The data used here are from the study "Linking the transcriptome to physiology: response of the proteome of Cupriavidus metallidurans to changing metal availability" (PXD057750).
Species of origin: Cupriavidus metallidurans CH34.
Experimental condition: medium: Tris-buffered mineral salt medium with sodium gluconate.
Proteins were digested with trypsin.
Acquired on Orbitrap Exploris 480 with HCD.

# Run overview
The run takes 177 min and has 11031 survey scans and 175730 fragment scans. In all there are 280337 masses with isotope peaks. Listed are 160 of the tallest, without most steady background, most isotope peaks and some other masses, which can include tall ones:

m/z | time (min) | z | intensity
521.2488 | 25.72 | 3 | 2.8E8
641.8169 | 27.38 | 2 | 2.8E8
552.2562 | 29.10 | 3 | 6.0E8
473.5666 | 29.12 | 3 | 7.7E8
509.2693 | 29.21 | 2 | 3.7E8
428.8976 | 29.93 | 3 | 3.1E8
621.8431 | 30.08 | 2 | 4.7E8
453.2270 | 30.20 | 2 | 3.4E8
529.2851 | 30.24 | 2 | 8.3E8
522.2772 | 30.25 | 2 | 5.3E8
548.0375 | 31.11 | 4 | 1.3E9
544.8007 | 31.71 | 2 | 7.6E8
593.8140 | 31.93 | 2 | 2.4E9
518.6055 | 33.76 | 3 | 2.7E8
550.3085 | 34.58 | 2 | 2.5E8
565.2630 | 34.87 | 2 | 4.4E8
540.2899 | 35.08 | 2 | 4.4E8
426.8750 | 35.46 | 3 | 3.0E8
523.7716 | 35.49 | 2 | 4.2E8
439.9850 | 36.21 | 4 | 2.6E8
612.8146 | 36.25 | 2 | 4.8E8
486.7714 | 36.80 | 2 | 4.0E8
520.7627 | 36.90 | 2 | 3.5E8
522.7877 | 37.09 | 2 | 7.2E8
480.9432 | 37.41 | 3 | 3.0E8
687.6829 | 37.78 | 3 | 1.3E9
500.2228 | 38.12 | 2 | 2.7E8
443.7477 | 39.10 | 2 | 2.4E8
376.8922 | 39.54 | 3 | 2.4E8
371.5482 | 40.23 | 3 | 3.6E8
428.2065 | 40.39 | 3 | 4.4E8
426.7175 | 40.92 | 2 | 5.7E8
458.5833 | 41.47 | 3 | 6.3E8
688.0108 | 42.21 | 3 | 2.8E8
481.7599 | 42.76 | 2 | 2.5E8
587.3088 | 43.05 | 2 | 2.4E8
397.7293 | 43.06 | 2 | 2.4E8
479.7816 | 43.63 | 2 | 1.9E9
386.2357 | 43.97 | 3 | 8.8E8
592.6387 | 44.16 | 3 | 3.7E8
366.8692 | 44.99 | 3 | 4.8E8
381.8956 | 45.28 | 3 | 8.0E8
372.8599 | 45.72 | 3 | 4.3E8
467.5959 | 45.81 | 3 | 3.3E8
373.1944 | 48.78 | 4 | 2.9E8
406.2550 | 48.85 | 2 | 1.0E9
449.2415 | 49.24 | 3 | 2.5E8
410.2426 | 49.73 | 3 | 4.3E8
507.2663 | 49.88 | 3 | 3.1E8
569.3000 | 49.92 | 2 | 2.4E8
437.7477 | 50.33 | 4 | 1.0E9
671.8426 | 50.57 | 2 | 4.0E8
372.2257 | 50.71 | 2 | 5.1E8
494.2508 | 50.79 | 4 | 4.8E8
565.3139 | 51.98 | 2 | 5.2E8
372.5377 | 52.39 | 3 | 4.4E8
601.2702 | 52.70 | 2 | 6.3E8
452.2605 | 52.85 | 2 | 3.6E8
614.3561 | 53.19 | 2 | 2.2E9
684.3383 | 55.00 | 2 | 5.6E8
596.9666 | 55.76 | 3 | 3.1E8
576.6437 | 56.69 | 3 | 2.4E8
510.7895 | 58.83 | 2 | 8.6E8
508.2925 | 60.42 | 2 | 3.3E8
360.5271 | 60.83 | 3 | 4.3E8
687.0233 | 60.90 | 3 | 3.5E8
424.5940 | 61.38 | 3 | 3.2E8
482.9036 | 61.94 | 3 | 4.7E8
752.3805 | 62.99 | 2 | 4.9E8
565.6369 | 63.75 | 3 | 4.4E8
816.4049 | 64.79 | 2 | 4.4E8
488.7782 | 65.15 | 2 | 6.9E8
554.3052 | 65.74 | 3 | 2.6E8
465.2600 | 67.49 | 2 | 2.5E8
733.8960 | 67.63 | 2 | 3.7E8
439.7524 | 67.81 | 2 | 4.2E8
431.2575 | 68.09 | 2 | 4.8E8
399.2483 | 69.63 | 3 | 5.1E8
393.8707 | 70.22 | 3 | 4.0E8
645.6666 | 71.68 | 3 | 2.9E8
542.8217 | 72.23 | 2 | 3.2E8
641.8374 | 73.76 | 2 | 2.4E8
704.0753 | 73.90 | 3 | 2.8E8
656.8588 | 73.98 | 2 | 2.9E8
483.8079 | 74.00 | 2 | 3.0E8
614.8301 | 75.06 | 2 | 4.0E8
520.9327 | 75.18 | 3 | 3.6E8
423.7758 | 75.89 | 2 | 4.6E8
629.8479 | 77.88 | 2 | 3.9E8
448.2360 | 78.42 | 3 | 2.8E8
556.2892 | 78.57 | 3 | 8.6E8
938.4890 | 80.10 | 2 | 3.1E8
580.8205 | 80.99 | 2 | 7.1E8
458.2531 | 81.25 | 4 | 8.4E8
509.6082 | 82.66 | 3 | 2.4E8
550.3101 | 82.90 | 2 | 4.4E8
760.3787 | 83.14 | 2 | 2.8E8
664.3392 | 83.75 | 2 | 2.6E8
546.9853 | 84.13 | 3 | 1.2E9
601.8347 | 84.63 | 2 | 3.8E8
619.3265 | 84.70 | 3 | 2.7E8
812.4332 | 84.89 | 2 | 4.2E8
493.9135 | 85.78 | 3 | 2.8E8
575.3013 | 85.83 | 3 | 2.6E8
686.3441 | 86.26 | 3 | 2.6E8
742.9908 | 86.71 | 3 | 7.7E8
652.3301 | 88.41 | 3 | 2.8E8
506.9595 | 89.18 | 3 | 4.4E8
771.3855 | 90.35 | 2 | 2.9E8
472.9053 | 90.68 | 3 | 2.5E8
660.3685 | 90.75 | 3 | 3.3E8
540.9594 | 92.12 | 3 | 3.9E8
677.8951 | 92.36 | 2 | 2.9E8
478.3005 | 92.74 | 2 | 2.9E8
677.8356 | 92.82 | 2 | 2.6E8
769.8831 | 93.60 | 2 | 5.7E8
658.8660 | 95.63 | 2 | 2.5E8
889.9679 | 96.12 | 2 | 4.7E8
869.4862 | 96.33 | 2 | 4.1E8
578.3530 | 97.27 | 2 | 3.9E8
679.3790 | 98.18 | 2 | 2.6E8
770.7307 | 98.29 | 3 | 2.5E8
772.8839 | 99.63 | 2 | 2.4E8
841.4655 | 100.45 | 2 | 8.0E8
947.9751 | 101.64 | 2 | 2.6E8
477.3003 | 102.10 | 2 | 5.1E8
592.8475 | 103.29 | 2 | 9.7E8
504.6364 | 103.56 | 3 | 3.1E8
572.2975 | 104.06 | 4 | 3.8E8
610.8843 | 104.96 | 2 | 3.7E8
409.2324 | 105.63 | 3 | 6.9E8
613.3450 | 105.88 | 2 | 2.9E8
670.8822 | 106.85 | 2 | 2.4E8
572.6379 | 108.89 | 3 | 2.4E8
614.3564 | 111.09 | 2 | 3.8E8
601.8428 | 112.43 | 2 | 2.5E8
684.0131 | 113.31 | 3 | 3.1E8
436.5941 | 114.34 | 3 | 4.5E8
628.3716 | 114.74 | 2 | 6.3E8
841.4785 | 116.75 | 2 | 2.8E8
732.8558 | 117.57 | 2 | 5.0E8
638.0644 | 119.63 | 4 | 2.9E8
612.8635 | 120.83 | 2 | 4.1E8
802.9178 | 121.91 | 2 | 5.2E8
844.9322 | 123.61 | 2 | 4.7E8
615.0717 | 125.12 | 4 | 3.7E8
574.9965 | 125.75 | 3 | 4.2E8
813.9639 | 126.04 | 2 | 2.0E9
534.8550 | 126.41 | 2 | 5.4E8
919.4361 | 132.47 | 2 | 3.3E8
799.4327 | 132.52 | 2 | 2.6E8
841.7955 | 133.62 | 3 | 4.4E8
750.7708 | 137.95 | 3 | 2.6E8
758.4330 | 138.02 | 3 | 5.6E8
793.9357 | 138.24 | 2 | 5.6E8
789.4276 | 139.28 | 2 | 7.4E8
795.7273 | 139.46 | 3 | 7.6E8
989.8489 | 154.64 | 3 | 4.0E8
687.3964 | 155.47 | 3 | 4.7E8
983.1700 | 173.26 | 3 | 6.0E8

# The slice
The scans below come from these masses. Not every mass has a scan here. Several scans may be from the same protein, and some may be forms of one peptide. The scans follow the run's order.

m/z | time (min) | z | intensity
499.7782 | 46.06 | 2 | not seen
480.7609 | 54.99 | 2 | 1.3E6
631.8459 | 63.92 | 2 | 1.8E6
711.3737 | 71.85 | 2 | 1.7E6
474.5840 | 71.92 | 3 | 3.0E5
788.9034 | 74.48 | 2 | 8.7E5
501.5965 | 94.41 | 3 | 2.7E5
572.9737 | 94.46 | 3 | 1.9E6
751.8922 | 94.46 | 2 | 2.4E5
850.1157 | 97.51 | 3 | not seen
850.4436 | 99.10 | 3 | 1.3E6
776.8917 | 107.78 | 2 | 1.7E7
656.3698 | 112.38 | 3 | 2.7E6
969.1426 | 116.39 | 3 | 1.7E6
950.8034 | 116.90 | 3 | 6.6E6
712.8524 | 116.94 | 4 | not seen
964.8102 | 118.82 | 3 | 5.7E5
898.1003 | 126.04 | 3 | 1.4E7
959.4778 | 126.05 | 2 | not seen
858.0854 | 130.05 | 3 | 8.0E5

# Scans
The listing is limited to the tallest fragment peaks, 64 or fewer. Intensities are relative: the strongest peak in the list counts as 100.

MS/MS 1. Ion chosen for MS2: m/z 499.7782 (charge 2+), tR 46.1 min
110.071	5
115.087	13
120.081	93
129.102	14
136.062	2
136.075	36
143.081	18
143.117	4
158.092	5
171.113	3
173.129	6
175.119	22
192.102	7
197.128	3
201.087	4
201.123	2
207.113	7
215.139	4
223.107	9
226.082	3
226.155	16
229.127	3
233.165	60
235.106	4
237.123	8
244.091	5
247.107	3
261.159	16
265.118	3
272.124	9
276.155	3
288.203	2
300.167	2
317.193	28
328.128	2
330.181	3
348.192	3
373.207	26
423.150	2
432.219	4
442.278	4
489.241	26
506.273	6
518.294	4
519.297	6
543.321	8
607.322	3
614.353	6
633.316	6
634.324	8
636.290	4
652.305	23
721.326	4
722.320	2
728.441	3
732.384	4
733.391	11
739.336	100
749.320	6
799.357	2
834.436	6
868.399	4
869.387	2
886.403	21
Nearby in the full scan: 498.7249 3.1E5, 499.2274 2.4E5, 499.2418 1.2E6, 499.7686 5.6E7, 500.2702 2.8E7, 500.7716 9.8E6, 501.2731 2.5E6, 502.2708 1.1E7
Interpreted peaks: 276.155 [y2 +KE] | 373.207 [y3 +P] | 614.353 [y6 +AGI] | 143.081 [b2 +AA] | 272.124 [b3 +E] | 115.087 [a2]
Best hit: AAEIAGIPKE
Confidence in the match: fairly confident
Further peaks fit a co-eluting peptide: LFSYGDAAR (2+, m/z 500.25): 175.119 [y1] | 261.159 [b2] | 317.193 [y3] | 348.192 [b3] | 432.219 [y4] | 489.241 [y5] | 652.305 [y6] | 739.336 [y7] | 886.403 [y8]

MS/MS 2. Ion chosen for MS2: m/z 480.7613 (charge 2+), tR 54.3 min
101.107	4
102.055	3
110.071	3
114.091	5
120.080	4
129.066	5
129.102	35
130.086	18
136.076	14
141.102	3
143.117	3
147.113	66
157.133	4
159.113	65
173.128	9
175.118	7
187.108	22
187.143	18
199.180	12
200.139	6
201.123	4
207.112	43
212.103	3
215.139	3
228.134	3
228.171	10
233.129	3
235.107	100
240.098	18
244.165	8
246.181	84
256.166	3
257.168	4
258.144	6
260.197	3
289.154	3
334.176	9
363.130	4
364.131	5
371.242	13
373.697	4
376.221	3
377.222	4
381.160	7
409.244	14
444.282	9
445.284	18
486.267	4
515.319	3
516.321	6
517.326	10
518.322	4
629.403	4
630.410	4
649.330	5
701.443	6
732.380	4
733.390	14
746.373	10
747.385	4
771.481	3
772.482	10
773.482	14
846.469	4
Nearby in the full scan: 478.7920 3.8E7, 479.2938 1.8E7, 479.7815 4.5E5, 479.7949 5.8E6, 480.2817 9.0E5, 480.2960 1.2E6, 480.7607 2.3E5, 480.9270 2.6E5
Interpreted peaks: 175.118 [y1 +R] | 371.242 [y3 +PV] | 486.267 [y4 +D] | 649.330 [y5 +Y] | 746.373 [y6 +P] | 373.697 [y6++] | 215.139 [b2 +TL] | 187.143 [a2] | 136.076 [immonium Y]
Best hit: TLPYDPVR
Confidence in the match: leaning

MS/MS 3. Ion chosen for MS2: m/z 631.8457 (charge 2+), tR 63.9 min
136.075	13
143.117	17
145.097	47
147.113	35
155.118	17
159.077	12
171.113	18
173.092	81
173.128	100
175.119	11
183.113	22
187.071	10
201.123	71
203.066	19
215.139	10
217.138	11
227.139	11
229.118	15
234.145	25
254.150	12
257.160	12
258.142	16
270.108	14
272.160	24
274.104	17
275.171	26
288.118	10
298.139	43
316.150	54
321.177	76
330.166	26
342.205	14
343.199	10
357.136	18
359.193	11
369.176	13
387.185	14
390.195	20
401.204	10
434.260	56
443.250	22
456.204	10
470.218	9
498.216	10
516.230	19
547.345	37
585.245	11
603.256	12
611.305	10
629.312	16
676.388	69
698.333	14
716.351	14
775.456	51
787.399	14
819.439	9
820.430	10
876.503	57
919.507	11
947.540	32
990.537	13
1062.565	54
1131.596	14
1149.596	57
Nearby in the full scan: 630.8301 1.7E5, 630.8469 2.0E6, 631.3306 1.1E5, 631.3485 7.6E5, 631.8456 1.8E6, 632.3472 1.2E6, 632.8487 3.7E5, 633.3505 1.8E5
Interpreted peaks: 147.113 [y1 +K] | 234.145 [y2 +S] | 321.177 [y3 +S] | 434.260 [y4 +I] | 547.345 [y5 +I] | 676.388 [y6 +E] | 775.456 [y7 +V] | 876.503 [y8 +T] | 947.540 [y9 +A] | 1062.565 [y10 +D] | 1149.596 [y11 +S] | 201.123 [b2 +LS] | 316.150 [b3 +D] | 387.185 [b4 +A] | 716.351 [b7 +TVE] | 1131.596 [y11-H2O] | 183.113 [b2-H2O] | 298.139 [b3-H2O] | 369.176 [b4-H2O] | 698.333 [b7-H2O] | 173.128 [a2] | 359.193 [a4] | 145.097 [internal AT-CO] | 159.077 [internal DA-CO] | 173.092 [internal AT] | 187.071 [internal DA] | 203.066 [internal SD] | 229.118 [internal VE] | 254.150 [internal ATV-H2O] | 270.108 [internal DAT-H2O] | 272.160 [internal ATV] | 274.104 [internal SDA] | 288.118 [internal DAT] | 330.166 [internal TVE] | 342.205 [internal VEI] | 401.204 [internal ATVE] | 443.250 [internal TVEI]
Best hit: LSDATVEIISSK
Confidence in the match: confident

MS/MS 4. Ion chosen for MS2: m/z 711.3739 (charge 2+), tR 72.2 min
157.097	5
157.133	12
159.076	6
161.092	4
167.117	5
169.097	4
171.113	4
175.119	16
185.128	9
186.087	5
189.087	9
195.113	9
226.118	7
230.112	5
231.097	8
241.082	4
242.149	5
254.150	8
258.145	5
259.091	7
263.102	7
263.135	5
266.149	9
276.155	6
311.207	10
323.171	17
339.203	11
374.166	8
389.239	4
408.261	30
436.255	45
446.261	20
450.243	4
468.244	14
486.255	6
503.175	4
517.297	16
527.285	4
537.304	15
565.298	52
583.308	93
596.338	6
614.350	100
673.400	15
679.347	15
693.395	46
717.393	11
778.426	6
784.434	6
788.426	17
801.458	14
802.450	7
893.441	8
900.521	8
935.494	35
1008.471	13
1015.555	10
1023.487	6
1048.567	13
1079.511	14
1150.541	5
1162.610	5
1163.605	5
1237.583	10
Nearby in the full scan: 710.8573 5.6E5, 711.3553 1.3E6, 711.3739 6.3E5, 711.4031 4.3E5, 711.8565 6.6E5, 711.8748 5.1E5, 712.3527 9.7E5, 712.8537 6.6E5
Interpreted peaks: 175.119 [y1 +R] | 717.393 [y7] | 788.426 [y8 +A] | 935.494 [y9 +F] | 468.244 [y9++] | 1048.567 [y10 +I] | 189.087 [b2 +TS] | 374.166 [b4 +GQ] | 161.092 [a2]
Best hit: TSGQIFAGGSEVLR
Confidence in the match: fairly confident

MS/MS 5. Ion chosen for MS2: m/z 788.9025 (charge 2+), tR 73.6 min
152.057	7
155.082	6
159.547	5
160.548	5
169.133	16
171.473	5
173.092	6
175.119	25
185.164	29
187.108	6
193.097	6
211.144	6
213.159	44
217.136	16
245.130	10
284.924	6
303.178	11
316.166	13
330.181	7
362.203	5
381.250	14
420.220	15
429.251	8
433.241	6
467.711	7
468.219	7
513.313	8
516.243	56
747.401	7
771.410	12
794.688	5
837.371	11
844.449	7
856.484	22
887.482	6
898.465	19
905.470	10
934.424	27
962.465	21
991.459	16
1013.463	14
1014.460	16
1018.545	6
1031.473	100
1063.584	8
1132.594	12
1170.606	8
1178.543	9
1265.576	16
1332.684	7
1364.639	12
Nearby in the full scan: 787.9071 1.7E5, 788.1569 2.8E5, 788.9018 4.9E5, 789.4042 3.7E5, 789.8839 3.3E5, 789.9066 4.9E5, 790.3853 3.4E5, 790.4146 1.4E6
Interpreted peaks: 175.119 [y1 +R] | 420.220 [y4 +SSA] | 837.371 [y9] | 934.424 [y10 +P] | 467.711 [y10++] | 1031.473 [y11 +P] | 516.243 [y11++] | 1178.543 [y12 +F] | 1265.576 [y13 +S] | 1364.639 [y14 +V] | 213.159 [b2 +IV] | 316.166 [y3-NH3] | 1013.463 [y11-H2O] | 1014.460 [y11-NH3] | 381.250 [b4-H2O] | 185.164 [a2] | 155.082 [internal PG] | 187.108 [internal VS] | 245.130 [internal FP] | 433.241 [internal VVSF]
Best hit: IVVSFPPGTGSDSSAR
Confidence in the match: confident

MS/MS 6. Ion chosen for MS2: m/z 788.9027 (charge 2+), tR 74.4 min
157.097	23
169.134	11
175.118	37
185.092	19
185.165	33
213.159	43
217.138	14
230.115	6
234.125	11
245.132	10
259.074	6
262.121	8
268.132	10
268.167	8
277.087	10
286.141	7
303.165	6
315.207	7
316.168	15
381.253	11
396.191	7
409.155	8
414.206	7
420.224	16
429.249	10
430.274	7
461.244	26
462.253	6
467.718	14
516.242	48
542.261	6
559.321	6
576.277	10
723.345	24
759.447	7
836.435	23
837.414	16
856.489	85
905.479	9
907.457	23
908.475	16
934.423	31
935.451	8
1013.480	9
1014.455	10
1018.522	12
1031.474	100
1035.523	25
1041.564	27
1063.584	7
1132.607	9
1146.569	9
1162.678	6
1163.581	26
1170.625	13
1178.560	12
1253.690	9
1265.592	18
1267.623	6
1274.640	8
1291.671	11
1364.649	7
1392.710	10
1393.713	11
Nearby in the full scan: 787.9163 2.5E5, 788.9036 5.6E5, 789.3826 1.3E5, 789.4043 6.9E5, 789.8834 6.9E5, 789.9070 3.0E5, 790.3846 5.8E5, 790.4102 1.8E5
The same precursor as scan 5. Recurring here: that scan's y4, y10, y10++, y11, y11++, y12, y13 and y14.
Interpreted peaks: 175.118 [y1 +R] | 420.224 [y4 +SSA] | 934.423 [y10] | 467.718 [y10++] | 1031.474 [y11 +P] | 516.242 [y11++] | 1178.560 [y12 +F] | 1265.592 [y13 +S] | 1364.649 [y14 +V] | 213.159 [b2 +IV] | 1013.480 [y11-H2O] | 1014.455 [y11-NH3] | 723.345 [y15-H2O++] | 381.253 [b4-H2O] | 185.165 [a2]
Best hit: IVVSFPPGTGSDSSAR
Confidence in the match: fairly confident

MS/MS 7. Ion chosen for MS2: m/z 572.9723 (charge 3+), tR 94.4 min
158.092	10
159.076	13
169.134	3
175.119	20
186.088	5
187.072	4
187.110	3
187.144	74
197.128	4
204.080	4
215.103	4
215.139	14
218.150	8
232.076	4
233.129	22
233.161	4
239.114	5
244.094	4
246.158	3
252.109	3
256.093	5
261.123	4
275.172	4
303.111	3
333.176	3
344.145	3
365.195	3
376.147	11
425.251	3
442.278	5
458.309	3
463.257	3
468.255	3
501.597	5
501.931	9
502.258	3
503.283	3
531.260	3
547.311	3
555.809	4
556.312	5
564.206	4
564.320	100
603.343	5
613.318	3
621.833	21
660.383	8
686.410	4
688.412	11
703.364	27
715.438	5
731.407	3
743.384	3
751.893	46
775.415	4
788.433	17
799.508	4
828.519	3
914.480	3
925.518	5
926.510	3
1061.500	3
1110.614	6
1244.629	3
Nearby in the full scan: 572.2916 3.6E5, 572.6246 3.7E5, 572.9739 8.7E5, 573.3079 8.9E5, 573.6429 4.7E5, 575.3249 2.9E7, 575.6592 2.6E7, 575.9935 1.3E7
Interpreted peaks: 175.119 [y1 +R] | 246.158 [y2 +A] | 442.278 [y4 +PV] | 660.383 [y6 +FA] | 775.415 [y7 +D] | 564.320 [y10++ +PVR] | 621.833 [y11++ +D] | 703.364 [y12++ +Y] | 751.893 [y13++ +P] | 501.597 [y13+++] | 215.139 [b2 +TL] | 158.092 [y1-NH3] | 425.251 [y4-NH3] | 914.480 [y8-NH3] | 1110.614 [y10-NH3] | 555.809 [y10-NH3++] | 613.318 [y11-NH3++] | 743.384 [y13-NH3++] | 197.128 [b2-H2O] | 187.144 [a2] | 233.129 [internal PY-CO] | 261.123 [internal PY] | 468.255 [internal DPVR] | 501.931 [y13+++ isotope] | 556.312 [y10-NH3++ isotope]
Best hit: TLPYDPVRDFAPVAR
Confidence in the match: confident
Further peaks fit a co-eluting peptide: DAC[Carbamidomethyl]AAFGGHIIVGLDAK (3+, m/z 572.29): 187.072 [b2] | 218.150 [y2] | 333.176 [y3] | 503.283 [y5] | 715.438 [y7] | 828.519 [y8]

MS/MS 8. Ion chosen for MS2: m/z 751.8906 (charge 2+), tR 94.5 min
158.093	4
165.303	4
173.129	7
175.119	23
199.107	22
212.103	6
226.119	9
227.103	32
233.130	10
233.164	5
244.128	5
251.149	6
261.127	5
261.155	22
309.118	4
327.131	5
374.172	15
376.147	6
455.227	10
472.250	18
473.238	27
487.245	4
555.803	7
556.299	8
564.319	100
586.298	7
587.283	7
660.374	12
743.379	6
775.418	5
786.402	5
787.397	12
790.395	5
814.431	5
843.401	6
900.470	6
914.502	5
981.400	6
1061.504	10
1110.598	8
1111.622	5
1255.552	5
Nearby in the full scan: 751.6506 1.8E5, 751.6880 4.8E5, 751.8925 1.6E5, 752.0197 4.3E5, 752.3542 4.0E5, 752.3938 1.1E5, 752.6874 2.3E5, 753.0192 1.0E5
Relative to scan 7, the neutral mass is about 214.13 Da lighter. The two peak together, so the shorter may have broken off the longer in the ion source. Recurring here: scan 7's y1, y6, y7 and y10++.
Interpreted peaks: 175.119 [y1 +R] | 660.374 [y6] | 775.418 [y7 +D] | 564.319 [y10++ +PVR] | 261.127 [b2 +PY] | 376.147 [b3 +D] | 843.401 [b7] | 1061.504 [b9 +FA] | 158.093 [y1-NH3] | 914.502 [y8-NH3] | 1110.598 [y10-NH3] | 555.803 [y10-NH3++] | 233.130 [a2] | 743.379 [prec-NH3++]
Best hit: PYDPVRDFAPVAR
Confidence in the match: confident

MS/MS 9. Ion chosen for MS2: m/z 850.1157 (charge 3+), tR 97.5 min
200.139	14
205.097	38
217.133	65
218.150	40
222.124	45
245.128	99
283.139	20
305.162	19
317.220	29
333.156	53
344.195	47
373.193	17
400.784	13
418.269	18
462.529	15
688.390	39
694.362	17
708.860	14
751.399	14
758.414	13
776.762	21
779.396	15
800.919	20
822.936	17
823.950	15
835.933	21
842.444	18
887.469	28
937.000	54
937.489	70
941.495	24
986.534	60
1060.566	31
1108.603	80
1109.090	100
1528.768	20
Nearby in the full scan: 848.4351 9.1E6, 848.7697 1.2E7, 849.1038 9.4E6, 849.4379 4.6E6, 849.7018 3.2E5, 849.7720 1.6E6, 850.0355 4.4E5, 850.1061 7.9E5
Interpreted peaks: 218.150 [y2 +AK] | 317.220 [y3 +V] | 418.269 [y4 +T] | 688.390 [y7 +AAQ] | 822.936 [y16++] | 887.469 [y17++ +E] | 937.000 [y18++ +V] | 986.534 [y19++ +V] | 1108.603 [y21++ +PF] | 205.097 [b2 +FG] | 333.156 [b3 +Q] | 200.139 [y2-H2O] | 305.162 [a3] | 283.139 [internal GQP] | 344.195 [internal PFV]
Best hit: FGQPFVVENRPGANSFIAAQTVAK
Confidence in the match: fairly confident

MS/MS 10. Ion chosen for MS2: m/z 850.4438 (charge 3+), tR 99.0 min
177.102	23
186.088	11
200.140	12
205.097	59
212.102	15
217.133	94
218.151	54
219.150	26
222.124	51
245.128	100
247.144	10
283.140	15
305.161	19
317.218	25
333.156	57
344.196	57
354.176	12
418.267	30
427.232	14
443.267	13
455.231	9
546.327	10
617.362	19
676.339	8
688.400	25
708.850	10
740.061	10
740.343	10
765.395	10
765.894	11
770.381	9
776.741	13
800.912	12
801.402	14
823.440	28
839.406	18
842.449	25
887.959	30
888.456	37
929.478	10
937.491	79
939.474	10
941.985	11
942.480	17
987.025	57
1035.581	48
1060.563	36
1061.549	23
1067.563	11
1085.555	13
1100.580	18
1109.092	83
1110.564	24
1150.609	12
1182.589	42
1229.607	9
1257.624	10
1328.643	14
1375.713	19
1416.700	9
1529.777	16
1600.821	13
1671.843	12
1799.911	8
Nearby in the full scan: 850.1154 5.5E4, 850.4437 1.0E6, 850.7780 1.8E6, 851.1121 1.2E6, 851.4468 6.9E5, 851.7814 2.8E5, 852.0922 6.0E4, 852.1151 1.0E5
Against scan 9, the neutral mass is about 0.98 Da heavier. Shared peaks include scan 9's b2, b3, y2, y3, y4 and y7. Moved by the same mass, divided by the ion's charge: that scan's y16++ to 823.440, y17++ to 887.959, y18++ to 937.491, y19++ to 987.025, y21++ to 1109.092.
Interpreted peaks: 218.151 [y2 +AK] | 317.218 [y3 +V] | 418.267 [y4 +T] | 546.327 [y5 +Q] | 617.362 [y6 +A] | 688.400 [y7 +A] | 1035.581 [y10 +SFI] | 1150.609 [y11 +N[Deamidated]] | 1375.713 [y14 +PGA] | 823.440 [y16++ +NR] | 887.959 [y17++ +E] | 937.491 [y18++ +V] | 987.025 [y19++ +V] | 1060.563 [y20++ +F] | 1109.092 [y21++ +P] | 205.097 [b2 +FG] | 333.156 [b3 +Q] | 676.339 [b6 +PFV] | 200.140 [y2-H2O] | 1100.580 [y21-NH3++] | 177.102 [a2] | 305.161 [a3] | 186.088 [internal GQ] | 217.133 [internal PF-CO] | 219.150 [internal FV-CO] | 245.128 [internal PF] | 247.144 [internal FV] | 283.140 [internal GQP] | 344.196 [internal PFV] | 443.267 [internal PFVV] | 888.456 [y17++ isotope]
Best hit: FGQPFVVENRPGAN[Deamidated]SFIAAQTVAK
Confidence in the match: confident

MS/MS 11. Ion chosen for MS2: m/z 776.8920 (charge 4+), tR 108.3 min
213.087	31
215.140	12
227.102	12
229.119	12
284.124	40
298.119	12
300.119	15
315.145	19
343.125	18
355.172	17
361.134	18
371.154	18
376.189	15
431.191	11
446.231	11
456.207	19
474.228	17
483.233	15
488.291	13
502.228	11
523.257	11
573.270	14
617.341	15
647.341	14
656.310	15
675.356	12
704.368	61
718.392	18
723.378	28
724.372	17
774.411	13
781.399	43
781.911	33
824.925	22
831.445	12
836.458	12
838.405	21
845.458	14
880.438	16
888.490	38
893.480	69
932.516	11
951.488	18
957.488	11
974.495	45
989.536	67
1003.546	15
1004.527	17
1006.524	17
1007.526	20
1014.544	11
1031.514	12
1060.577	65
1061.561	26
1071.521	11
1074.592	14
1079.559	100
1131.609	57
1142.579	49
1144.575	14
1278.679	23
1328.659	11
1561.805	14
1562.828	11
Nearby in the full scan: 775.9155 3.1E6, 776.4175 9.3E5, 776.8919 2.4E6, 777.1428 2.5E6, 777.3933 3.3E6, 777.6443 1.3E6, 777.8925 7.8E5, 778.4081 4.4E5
Interpreted peaks: 488.291 [y3 +QK[Carbamidomethyl]R] | 617.341 [y4 +E] | 704.368 [y5 +S] | 888.490 [y7 +IA] | 989.536 [y8 +T] | 1060.577 [y9 +A] | 1131.609 [y10 +A] | 1278.679 [y11 +F] | 675.356 [y12++ +A] | 1561.805 [y14 +PD] | 781.399 [y14++] | 824.925 [y15++ +S] | 774.411 [b7] | 845.458 [b8 +A] | 974.495 [b9 +E] | 1142.579 [b11 +PA] | 1328.659 [b12 +W] | 724.372 [y13-NH3++] | 880.438 [y16-NH3++] | 656.310 [b12-NH3++] | 213.087 [internal PD] | 215.140 [internal TI] | 227.102 [internal EP] | 284.124 [internal PDA] | 300.119 [internal SPD] | 315.145 [internal WQ] | 371.154 [internal SPDA] | 431.191 [internal PDAF] | 483.233 [internal PAWQ] | 502.228 [internal PDAFA] | 573.270 [internal PDAFAA]
Best hit: AKLEFQGAEPAWQSPDAFAATIASEQK[Carbamidomethyl]R
Confidence in the match: leaning

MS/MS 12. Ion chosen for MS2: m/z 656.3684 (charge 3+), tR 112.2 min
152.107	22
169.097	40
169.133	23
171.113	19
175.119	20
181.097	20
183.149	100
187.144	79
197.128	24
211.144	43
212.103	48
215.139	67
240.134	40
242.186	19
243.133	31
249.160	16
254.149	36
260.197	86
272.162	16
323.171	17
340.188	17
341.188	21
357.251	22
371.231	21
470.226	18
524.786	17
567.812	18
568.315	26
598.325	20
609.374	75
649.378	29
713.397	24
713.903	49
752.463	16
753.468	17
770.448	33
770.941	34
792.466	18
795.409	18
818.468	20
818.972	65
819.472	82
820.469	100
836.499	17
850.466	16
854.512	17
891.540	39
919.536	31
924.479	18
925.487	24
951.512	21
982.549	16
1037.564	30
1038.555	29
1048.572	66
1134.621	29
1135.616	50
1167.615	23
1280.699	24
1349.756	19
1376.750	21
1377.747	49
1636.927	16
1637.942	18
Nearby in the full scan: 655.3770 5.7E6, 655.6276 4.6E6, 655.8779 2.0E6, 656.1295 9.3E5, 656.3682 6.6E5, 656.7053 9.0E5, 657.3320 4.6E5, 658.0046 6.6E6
Interpreted peaks: 850.466 [y7] | 951.512 [y8 +T] | 1048.572 [y9 +P] | 524.786 [y9++] | 609.374 [b5] | 820.469 [b7 +PN] | 919.536 [b8 +V] | 175.119 [b3-H2O++] | 891.540 [a8]
Best hit: RLPLEPNVPTLQELGYK
Confidence in the match: leaning

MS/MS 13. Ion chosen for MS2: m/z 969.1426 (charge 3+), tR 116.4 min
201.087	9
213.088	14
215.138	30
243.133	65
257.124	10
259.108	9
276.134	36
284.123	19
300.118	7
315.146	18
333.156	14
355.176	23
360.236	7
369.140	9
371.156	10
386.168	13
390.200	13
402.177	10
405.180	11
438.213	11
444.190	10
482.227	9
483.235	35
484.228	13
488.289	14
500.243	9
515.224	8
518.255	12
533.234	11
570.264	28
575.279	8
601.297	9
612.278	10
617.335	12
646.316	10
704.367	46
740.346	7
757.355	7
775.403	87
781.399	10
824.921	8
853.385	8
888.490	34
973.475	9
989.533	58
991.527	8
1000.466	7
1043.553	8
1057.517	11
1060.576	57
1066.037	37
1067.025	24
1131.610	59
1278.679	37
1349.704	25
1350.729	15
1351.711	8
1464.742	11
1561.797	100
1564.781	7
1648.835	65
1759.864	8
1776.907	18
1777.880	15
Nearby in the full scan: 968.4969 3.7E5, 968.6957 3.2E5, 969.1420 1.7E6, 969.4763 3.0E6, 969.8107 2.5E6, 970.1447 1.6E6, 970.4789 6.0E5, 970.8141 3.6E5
Interpreted peaks: 360.236 [y2 +K[Carbamidomethyl]R] | 488.289 [y3 +Q] | 617.335 [y4 +E] | 704.367 [y5 +S] | 775.403 [y6 +A] | 888.490 [y7 +I] | 989.533 [y8 +T] | 1060.576 [y9 +A] | 1131.610 [y10 +A] | 1278.679 [y11 +F] | 1349.704 [y12 +A] | 1464.742 [y13 +D] | 1561.797 [y14 +P] | 781.399 [y14++] | 1648.835 [y15 +S] | 824.921 [y15++] | 1776.907 [y16 +Q] | 1066.037 [y19++ +PAW] | 243.133 [b2 +LE] | 390.200 [b3 +F] | 518.255 [b4 +Q] | 575.279 [b5 +G] | 646.316 [b6 +A] | 1043.553 [y9-NH3] | 1759.864 [y16-NH3] | 973.475 [y17-NH3++] | 1057.517 [y19-NH3++] | 500.243 [b4-H2O] | 757.355 [b7-H2O] | 215.138 [a2] | 201.087 [internal AE] | 213.088 [internal PD] | 257.124 [internal QGA] | 276.134 [internal FQ] | 284.123 [internal PDA] | 300.118 [internal SPD] | 315.146 [internal WQ] | 333.156 [internal FQG] | 355.176 [internal PAW] | 371.156 [internal SPDA] | 386.168 [internal QGAE] | 402.177 [internal WQS] | 483.235 [internal PAWQ] | 570.264 [internal PAWQS]
Best hit: LEFQGAEPAWQSPDAFAATIASEQK[Carbamidomethyl]R
Confidence in the match: leaning

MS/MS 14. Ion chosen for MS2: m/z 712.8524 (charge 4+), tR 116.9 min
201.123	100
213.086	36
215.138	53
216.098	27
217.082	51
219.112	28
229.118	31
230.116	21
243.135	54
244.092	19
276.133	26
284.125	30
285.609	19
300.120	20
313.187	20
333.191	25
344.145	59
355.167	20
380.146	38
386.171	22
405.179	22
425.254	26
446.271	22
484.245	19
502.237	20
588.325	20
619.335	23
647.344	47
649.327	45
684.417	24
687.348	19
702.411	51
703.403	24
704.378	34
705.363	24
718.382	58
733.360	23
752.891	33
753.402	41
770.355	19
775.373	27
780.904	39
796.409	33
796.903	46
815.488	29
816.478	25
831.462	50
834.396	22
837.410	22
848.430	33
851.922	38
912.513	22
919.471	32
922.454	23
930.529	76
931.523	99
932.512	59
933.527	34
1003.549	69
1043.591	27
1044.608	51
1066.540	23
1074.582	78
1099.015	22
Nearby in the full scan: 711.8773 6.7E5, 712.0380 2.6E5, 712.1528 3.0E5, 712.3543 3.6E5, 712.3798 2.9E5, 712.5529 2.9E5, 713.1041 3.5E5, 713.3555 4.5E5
Interpreted peaks: 647.344 [y5] | 718.382 [y6 +A] | 831.462 [y7 +I] | 932.512 [y8 +T] | 1003.549 [y9 +A] | 1074.582 [y10 +A] | 704.378 [y13++ +DAF] | 752.891 [y14++ +P] | 796.409 [y15++ +S] | 243.135 [b2 +LE] | 775.373 [b7] | 851.922 [y16-NH3++] | 215.138 [a2] | 284.125 [internal PDA] | 300.120 [internal SPD] | 405.179 [internal EFQ]
Best hit: LEFQGAEPAWQSPDAFAATIASEQKR
Confidence in the match: fairly confident

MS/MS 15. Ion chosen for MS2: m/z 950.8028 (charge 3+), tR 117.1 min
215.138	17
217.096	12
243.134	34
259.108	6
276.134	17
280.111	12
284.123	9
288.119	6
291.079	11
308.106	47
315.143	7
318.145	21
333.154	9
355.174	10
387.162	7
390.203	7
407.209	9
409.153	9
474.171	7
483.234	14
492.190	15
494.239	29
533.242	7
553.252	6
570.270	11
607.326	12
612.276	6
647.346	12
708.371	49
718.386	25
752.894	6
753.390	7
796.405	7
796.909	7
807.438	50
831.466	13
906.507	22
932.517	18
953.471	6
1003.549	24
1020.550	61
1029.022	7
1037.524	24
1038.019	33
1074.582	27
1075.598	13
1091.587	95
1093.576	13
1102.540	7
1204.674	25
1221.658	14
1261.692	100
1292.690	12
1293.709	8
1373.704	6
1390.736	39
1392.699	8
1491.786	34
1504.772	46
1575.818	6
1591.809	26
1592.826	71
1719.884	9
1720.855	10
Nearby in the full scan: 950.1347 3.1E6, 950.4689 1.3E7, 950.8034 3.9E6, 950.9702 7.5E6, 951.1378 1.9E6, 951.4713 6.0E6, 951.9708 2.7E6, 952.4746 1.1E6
Interpreted peaks: 647.346 [y5] | 718.386 [y6 +A] | 831.466 [y7 +I] | 932.517 [y8 +T] | 1003.549 [y9 +A] | 1074.582 [y10 +A] | 1221.658 [y11 +F] | 1292.690 [y12 +A] | 1504.772 [y14 +PD] | 752.894 [y14++] | 1591.809 [y15 +S] | 796.405 [y15++] | 1719.884 [y16 +Q] | 953.471 [y17++ +W] | 1037.524 [y19++ +PA] | 243.134 [b2 +LE] | 390.203 [b3 +F] | 1029.022 [y19-NH3++] | 215.138 [a2] | 284.123 [internal PDA] | 288.119 [internal ASE] | 333.154 [internal FQG] | 355.174 [internal PAW] | 483.234 [internal PAWQ] | 570.270 [internal PAWQS] | 753.390 [y14++ isotope] | 796.909 [y15++ isotope] | 1038.019 [y19++ isotope]
Best hit: LEFQGAEPAWQSPDAFAATIASEQKR with an M+2 precursor
Confidence in the match: confident

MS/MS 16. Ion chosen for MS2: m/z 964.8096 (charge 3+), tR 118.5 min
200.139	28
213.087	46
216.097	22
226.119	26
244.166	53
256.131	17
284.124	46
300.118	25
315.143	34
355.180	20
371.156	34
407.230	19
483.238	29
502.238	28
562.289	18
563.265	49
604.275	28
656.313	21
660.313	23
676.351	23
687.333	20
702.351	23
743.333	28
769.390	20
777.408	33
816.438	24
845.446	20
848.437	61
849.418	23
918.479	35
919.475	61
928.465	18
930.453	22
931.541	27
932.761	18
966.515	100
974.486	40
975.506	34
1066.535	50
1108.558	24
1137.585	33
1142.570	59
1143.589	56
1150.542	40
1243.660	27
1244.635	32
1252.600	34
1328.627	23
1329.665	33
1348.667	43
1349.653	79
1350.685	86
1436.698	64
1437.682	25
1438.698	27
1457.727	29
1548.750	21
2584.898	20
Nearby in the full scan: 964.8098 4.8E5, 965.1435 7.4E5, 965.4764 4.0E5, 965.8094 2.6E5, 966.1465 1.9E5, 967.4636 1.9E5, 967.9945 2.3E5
Interpreted peaks: 563.265 [y5] | 676.351 [y6 +I] | 777.408 [y7 +T] | 848.437 [y8 +A] | 919.475 [y9 +A] | 1066.535 [y10 +F] | 1137.585 [y11 +A] | 1252.600 [y12 +D] | 1349.653 [y13 +P] | 1436.698 [y14 +S] | 200.139 [b2 +AK] | 845.446 [b8] | 974.486 [b9 +E] | 1142.570 [b11 +PA] | 1244.635 [b24++] | 656.313 [b12-NH3++] | 1438.698 [b13-H2O] | 284.124 [internal PDA] | 300.118 [internal SPD] | 371.156 [internal SPDA]
Best hit: AKLEFQGAEPAWQSPDAFAATIASEQ[Deamidated]K
Confidence in the match: fairly confident

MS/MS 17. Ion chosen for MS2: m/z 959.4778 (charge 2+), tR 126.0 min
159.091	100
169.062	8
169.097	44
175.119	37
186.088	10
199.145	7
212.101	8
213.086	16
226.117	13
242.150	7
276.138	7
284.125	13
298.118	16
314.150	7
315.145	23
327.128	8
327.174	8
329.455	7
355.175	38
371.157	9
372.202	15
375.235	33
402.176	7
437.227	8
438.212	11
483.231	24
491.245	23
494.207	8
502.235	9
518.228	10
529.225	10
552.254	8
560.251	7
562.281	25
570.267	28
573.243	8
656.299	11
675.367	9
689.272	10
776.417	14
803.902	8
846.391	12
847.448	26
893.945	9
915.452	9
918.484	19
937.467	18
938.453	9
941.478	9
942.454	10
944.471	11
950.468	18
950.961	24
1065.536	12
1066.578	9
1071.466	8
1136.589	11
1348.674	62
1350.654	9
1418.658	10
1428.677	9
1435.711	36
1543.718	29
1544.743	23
Interpreted peaks: 491.245 [y4] | 562.281 [y5 +A] | 675.367 [y6 +I] | 776.417 [y7 +T] | 847.448 [y8 +A] | 918.484 [y9 +A] | 1136.589 [y11 +AF] | 1348.674 [y13 +PD] | 1435.711 [y14 +S] | 169.097 [b2 +PA] | 355.175 [b3 +W] | 483.231 [b4 +Q] | 570.267 [b5 +S] | 1418.658 [y14-NH3] | 552.254 [b5-H2O] | 950.468 [prec-H2O++] | 950.961 [prec-NH3++] | 213.086 [internal PD] | 284.125 [internal PDA] | 315.145 [internal WQ] | 371.157 [internal SPDA] | 402.176 [internal WQS] | 159.091 [immonium W]
Best hit: PAWQSPDAFAATIASEQK
Confidence in the match: fairly confident

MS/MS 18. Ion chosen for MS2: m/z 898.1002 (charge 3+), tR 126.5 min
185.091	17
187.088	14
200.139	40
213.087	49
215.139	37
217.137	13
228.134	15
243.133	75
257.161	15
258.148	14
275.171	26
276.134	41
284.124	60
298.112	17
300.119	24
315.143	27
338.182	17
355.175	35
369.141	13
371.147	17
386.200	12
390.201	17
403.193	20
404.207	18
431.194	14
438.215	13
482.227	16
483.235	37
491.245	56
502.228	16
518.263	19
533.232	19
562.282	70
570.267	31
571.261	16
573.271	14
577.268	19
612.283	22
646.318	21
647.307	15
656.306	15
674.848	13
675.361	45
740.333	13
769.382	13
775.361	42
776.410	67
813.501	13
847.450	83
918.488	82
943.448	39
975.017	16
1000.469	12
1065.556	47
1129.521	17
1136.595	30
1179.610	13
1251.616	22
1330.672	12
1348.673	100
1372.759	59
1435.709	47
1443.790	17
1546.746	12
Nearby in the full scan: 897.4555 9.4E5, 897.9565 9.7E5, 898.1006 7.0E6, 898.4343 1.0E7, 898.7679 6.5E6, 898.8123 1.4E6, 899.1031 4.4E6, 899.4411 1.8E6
Relative to scan 14, this peptide measures about 156.10 Da lighter. Shared peaks include scan 14's b2 and b7. Moved by the same mass: scan 14's y5 to 491.245 (y4 here), y6 to 562.282 (y5 here), y7 to 675.361 (y6 here), y8 to 776.410 (y7 here), y9 to 847.450 (y8 here).
Interpreted peaks: 275.171 [y2 +QK] | 491.245 [y4 +SE] | 562.282 [y5 +A] | 675.361 [y6 +I] | 338.182 [y6++] | 776.410 [y7 +T] | 847.450 [y8 +A] | 918.488 [y9 +A] | 1065.556 [y10 +F] | 1136.595 [y11 +A] | 1251.616 [y12 +D] | 1348.673 [y13 +P] | 674.848 [y13++] | 1435.709 [y14 +S] | 243.133 [b2 +LE] | 390.201 [b3 +F] | 518.263 [b4 +Q] | 646.318 [b6 +GA] | 775.361 [b7 +E] | 943.448 [b9 +PA] | 1129.521 [b10 +W] | 257.161 [y2-H2O] | 258.148 [y2-NH3] | 386.200 [y3-H2O] | 1330.672 [y13-H2O] | 1546.746 [y15-NH3] | 215.139 [a2] | 185.091 [internal SP] | 213.087 [internal PD] | 276.134 [internal FQ] | 284.124 [internal PDA] | 300.119 [internal SPD] | 315.143 [internal WQ] | 355.175 [internal PAW] | 431.194 [internal PDAF] | 483.235 [internal PAWQ] | 502.228 [internal PDAFA] | 570.267 [internal PAWQS]
Best hit: LEFQGAEPAWQSPDAFAATIASEQK
Confidence in the match: confident

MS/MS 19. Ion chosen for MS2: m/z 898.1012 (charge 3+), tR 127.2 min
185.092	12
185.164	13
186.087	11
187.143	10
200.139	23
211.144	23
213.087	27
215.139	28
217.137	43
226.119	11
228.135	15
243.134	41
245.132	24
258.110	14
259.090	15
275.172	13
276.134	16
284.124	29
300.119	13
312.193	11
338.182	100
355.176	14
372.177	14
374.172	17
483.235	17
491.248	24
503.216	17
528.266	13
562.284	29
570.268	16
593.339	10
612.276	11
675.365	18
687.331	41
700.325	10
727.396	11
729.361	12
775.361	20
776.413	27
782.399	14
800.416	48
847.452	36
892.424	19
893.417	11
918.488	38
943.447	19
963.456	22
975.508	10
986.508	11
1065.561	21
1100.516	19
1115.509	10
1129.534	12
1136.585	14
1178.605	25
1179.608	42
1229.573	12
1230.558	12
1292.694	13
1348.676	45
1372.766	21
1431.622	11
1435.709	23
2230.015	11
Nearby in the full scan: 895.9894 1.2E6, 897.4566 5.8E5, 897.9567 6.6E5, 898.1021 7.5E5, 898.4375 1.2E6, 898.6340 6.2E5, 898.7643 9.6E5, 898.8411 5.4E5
The same precursor as scan 18. The peaks in common include scan 18's y6++, y7, y8, y9, y10, y11, y13 and y14.
Interpreted peaks: 275.172 [y2 +QK] | 491.248 [y4 +SE] | 562.284 [y5 +A] | 675.365 [y6 +I] | 338.182 [y6++] | 776.413 [y7 +T] | 847.452 [y8 +A] | 918.488 [y9 +A] | 1065.561 [y10 +F] | 1136.585 [y11 +A] | 1348.676 [y13 +PD] | 1435.709 [y14 +S] | 782.399 [y15++ +Q] | 243.134 [b2 +LE] | 775.361 [b7] | 943.447 [b9 +PA] | 1129.534 [b10 +W] | 215.139 [a2] | 892.424 [prec-NH3+++] | 185.092 [internal SP] | 186.087 [internal QG] | 213.087 [internal PD] | 258.110 [internal EQ] | 276.134 [internal FQ] | 284.124 [internal PDA] | 300.119 [internal SPD] | 355.176 [internal PAW] | 483.235 [internal PAWQ] | 570.268 [internal PAWQS]
Best hit: LEFQGAEPAWQSPDAFAATIASEQK
Confidence in the match: confident

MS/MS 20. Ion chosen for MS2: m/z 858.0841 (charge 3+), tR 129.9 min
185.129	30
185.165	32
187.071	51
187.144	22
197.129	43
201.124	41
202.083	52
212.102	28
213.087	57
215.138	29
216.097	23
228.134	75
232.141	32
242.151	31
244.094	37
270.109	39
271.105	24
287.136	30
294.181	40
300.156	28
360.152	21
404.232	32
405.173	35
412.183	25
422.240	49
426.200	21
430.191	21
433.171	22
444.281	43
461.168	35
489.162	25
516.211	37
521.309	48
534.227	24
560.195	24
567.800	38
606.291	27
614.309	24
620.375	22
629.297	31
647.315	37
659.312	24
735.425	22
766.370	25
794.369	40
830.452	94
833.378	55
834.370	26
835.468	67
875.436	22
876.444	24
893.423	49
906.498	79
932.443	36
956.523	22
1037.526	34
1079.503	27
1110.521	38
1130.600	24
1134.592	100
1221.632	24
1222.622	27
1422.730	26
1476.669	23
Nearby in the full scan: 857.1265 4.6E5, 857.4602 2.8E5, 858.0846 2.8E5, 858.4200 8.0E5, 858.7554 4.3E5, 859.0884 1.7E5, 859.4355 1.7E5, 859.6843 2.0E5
Interpreted peaks: 294.181 [y2 +FK] | 422.240 [y3 +Q] | 521.309 [y4 +V] | 620.375 [y5 +V] | 835.468 [y7 +TN] | 906.498 [y8 +A] | 1134.592 [y10 +PM] | 567.800 [y10++] | 1221.632 [y11 +S] | 187.071 [b2 +AD] | 833.378 [b8] | 1079.503 [b10 +FV] | 404.232 [y3-H2O] | 270.109 [internal PDG] | 287.136 [internal ATN] | 360.152 [internal ASNS] | 433.171 [internal PDGY]
Best hit: ADPDGYTLFVASNSPMATNVVQFK
Confidence in the match: confident

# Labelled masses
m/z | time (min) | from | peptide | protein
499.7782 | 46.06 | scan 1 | AAEIAGIPKE | bug
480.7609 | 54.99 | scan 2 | TLPYDPVR (uncertain) | bug, if the peptide is right
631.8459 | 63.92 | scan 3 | LSDATVEIISSK | bug
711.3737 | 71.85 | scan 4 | TSGQIFAGGSEVLR | bug
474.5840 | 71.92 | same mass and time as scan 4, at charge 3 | TSGQIFAGGSEVLR | bug
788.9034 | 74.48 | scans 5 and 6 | IVVSFPPGTGSDSSAR | bug
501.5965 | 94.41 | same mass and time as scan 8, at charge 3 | PYDPVRDFAPVAR | bug
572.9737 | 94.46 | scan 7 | TLPYDPVRDFAPVAR | bug
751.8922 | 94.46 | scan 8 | PYDPVRDFAPVAR | bug
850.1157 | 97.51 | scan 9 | FGQPFVVENRPGANSFIAAQTVAK | bug
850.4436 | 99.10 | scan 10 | FGQPFVVENRPGAN[Deamidated]SFIAAQTVAK | bug
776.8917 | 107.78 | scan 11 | AKLEFQGAEPAWQSPDAFAATIASEQK[Carbamidomethyl]R (uncertain) | bug, if the peptide is right
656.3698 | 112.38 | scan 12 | RLPLEPNVPTLQELGYK (uncertain) | bug, if the peptide is right
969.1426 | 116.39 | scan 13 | LEFQGAEPAWQSPDAFAATIASEQK[Carbamidomethyl]R (uncertain) | bug, if the peptide is right
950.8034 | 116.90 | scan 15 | LEFQGAEPAWQSPDAFAATIASEQKR with an M+2 precursor | bug
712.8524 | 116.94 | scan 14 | LEFQGAEPAWQSPDAFAATIASEQKR | bug
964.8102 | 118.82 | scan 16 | AKLEFQGAEPAWQSPDAFAATIASEQ[Deamidated]K | bug
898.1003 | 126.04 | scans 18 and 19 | LEFQGAEPAWQSPDAFAATIASEQK | bug
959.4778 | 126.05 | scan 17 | PAWQSPDAFAATIASEQK | bug
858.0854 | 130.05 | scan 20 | ADPDGYTLFVASNSPMATNVVQFK | bug

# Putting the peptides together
- Scans 1, 3, 4, 5, 6, 7, 8, 9, 10 and 20: 8 peptides of Extra-cytoplasmic solute receptor (bug, Q1LCB1). These scans cover residues 33-48, 58-120, 266-277, 286-299 and 312-321 of its 321 residues. Scans 2 and 12 may belong here too.
- Scans 14, 15, 16, 17, 18 and 19: 4 peptides of Extra-cytoplasmatic solute receptor (bug, Q1LFC4). These scans cover residues 313-340 of its 353 residues. Scans 11 and 13 may belong here too.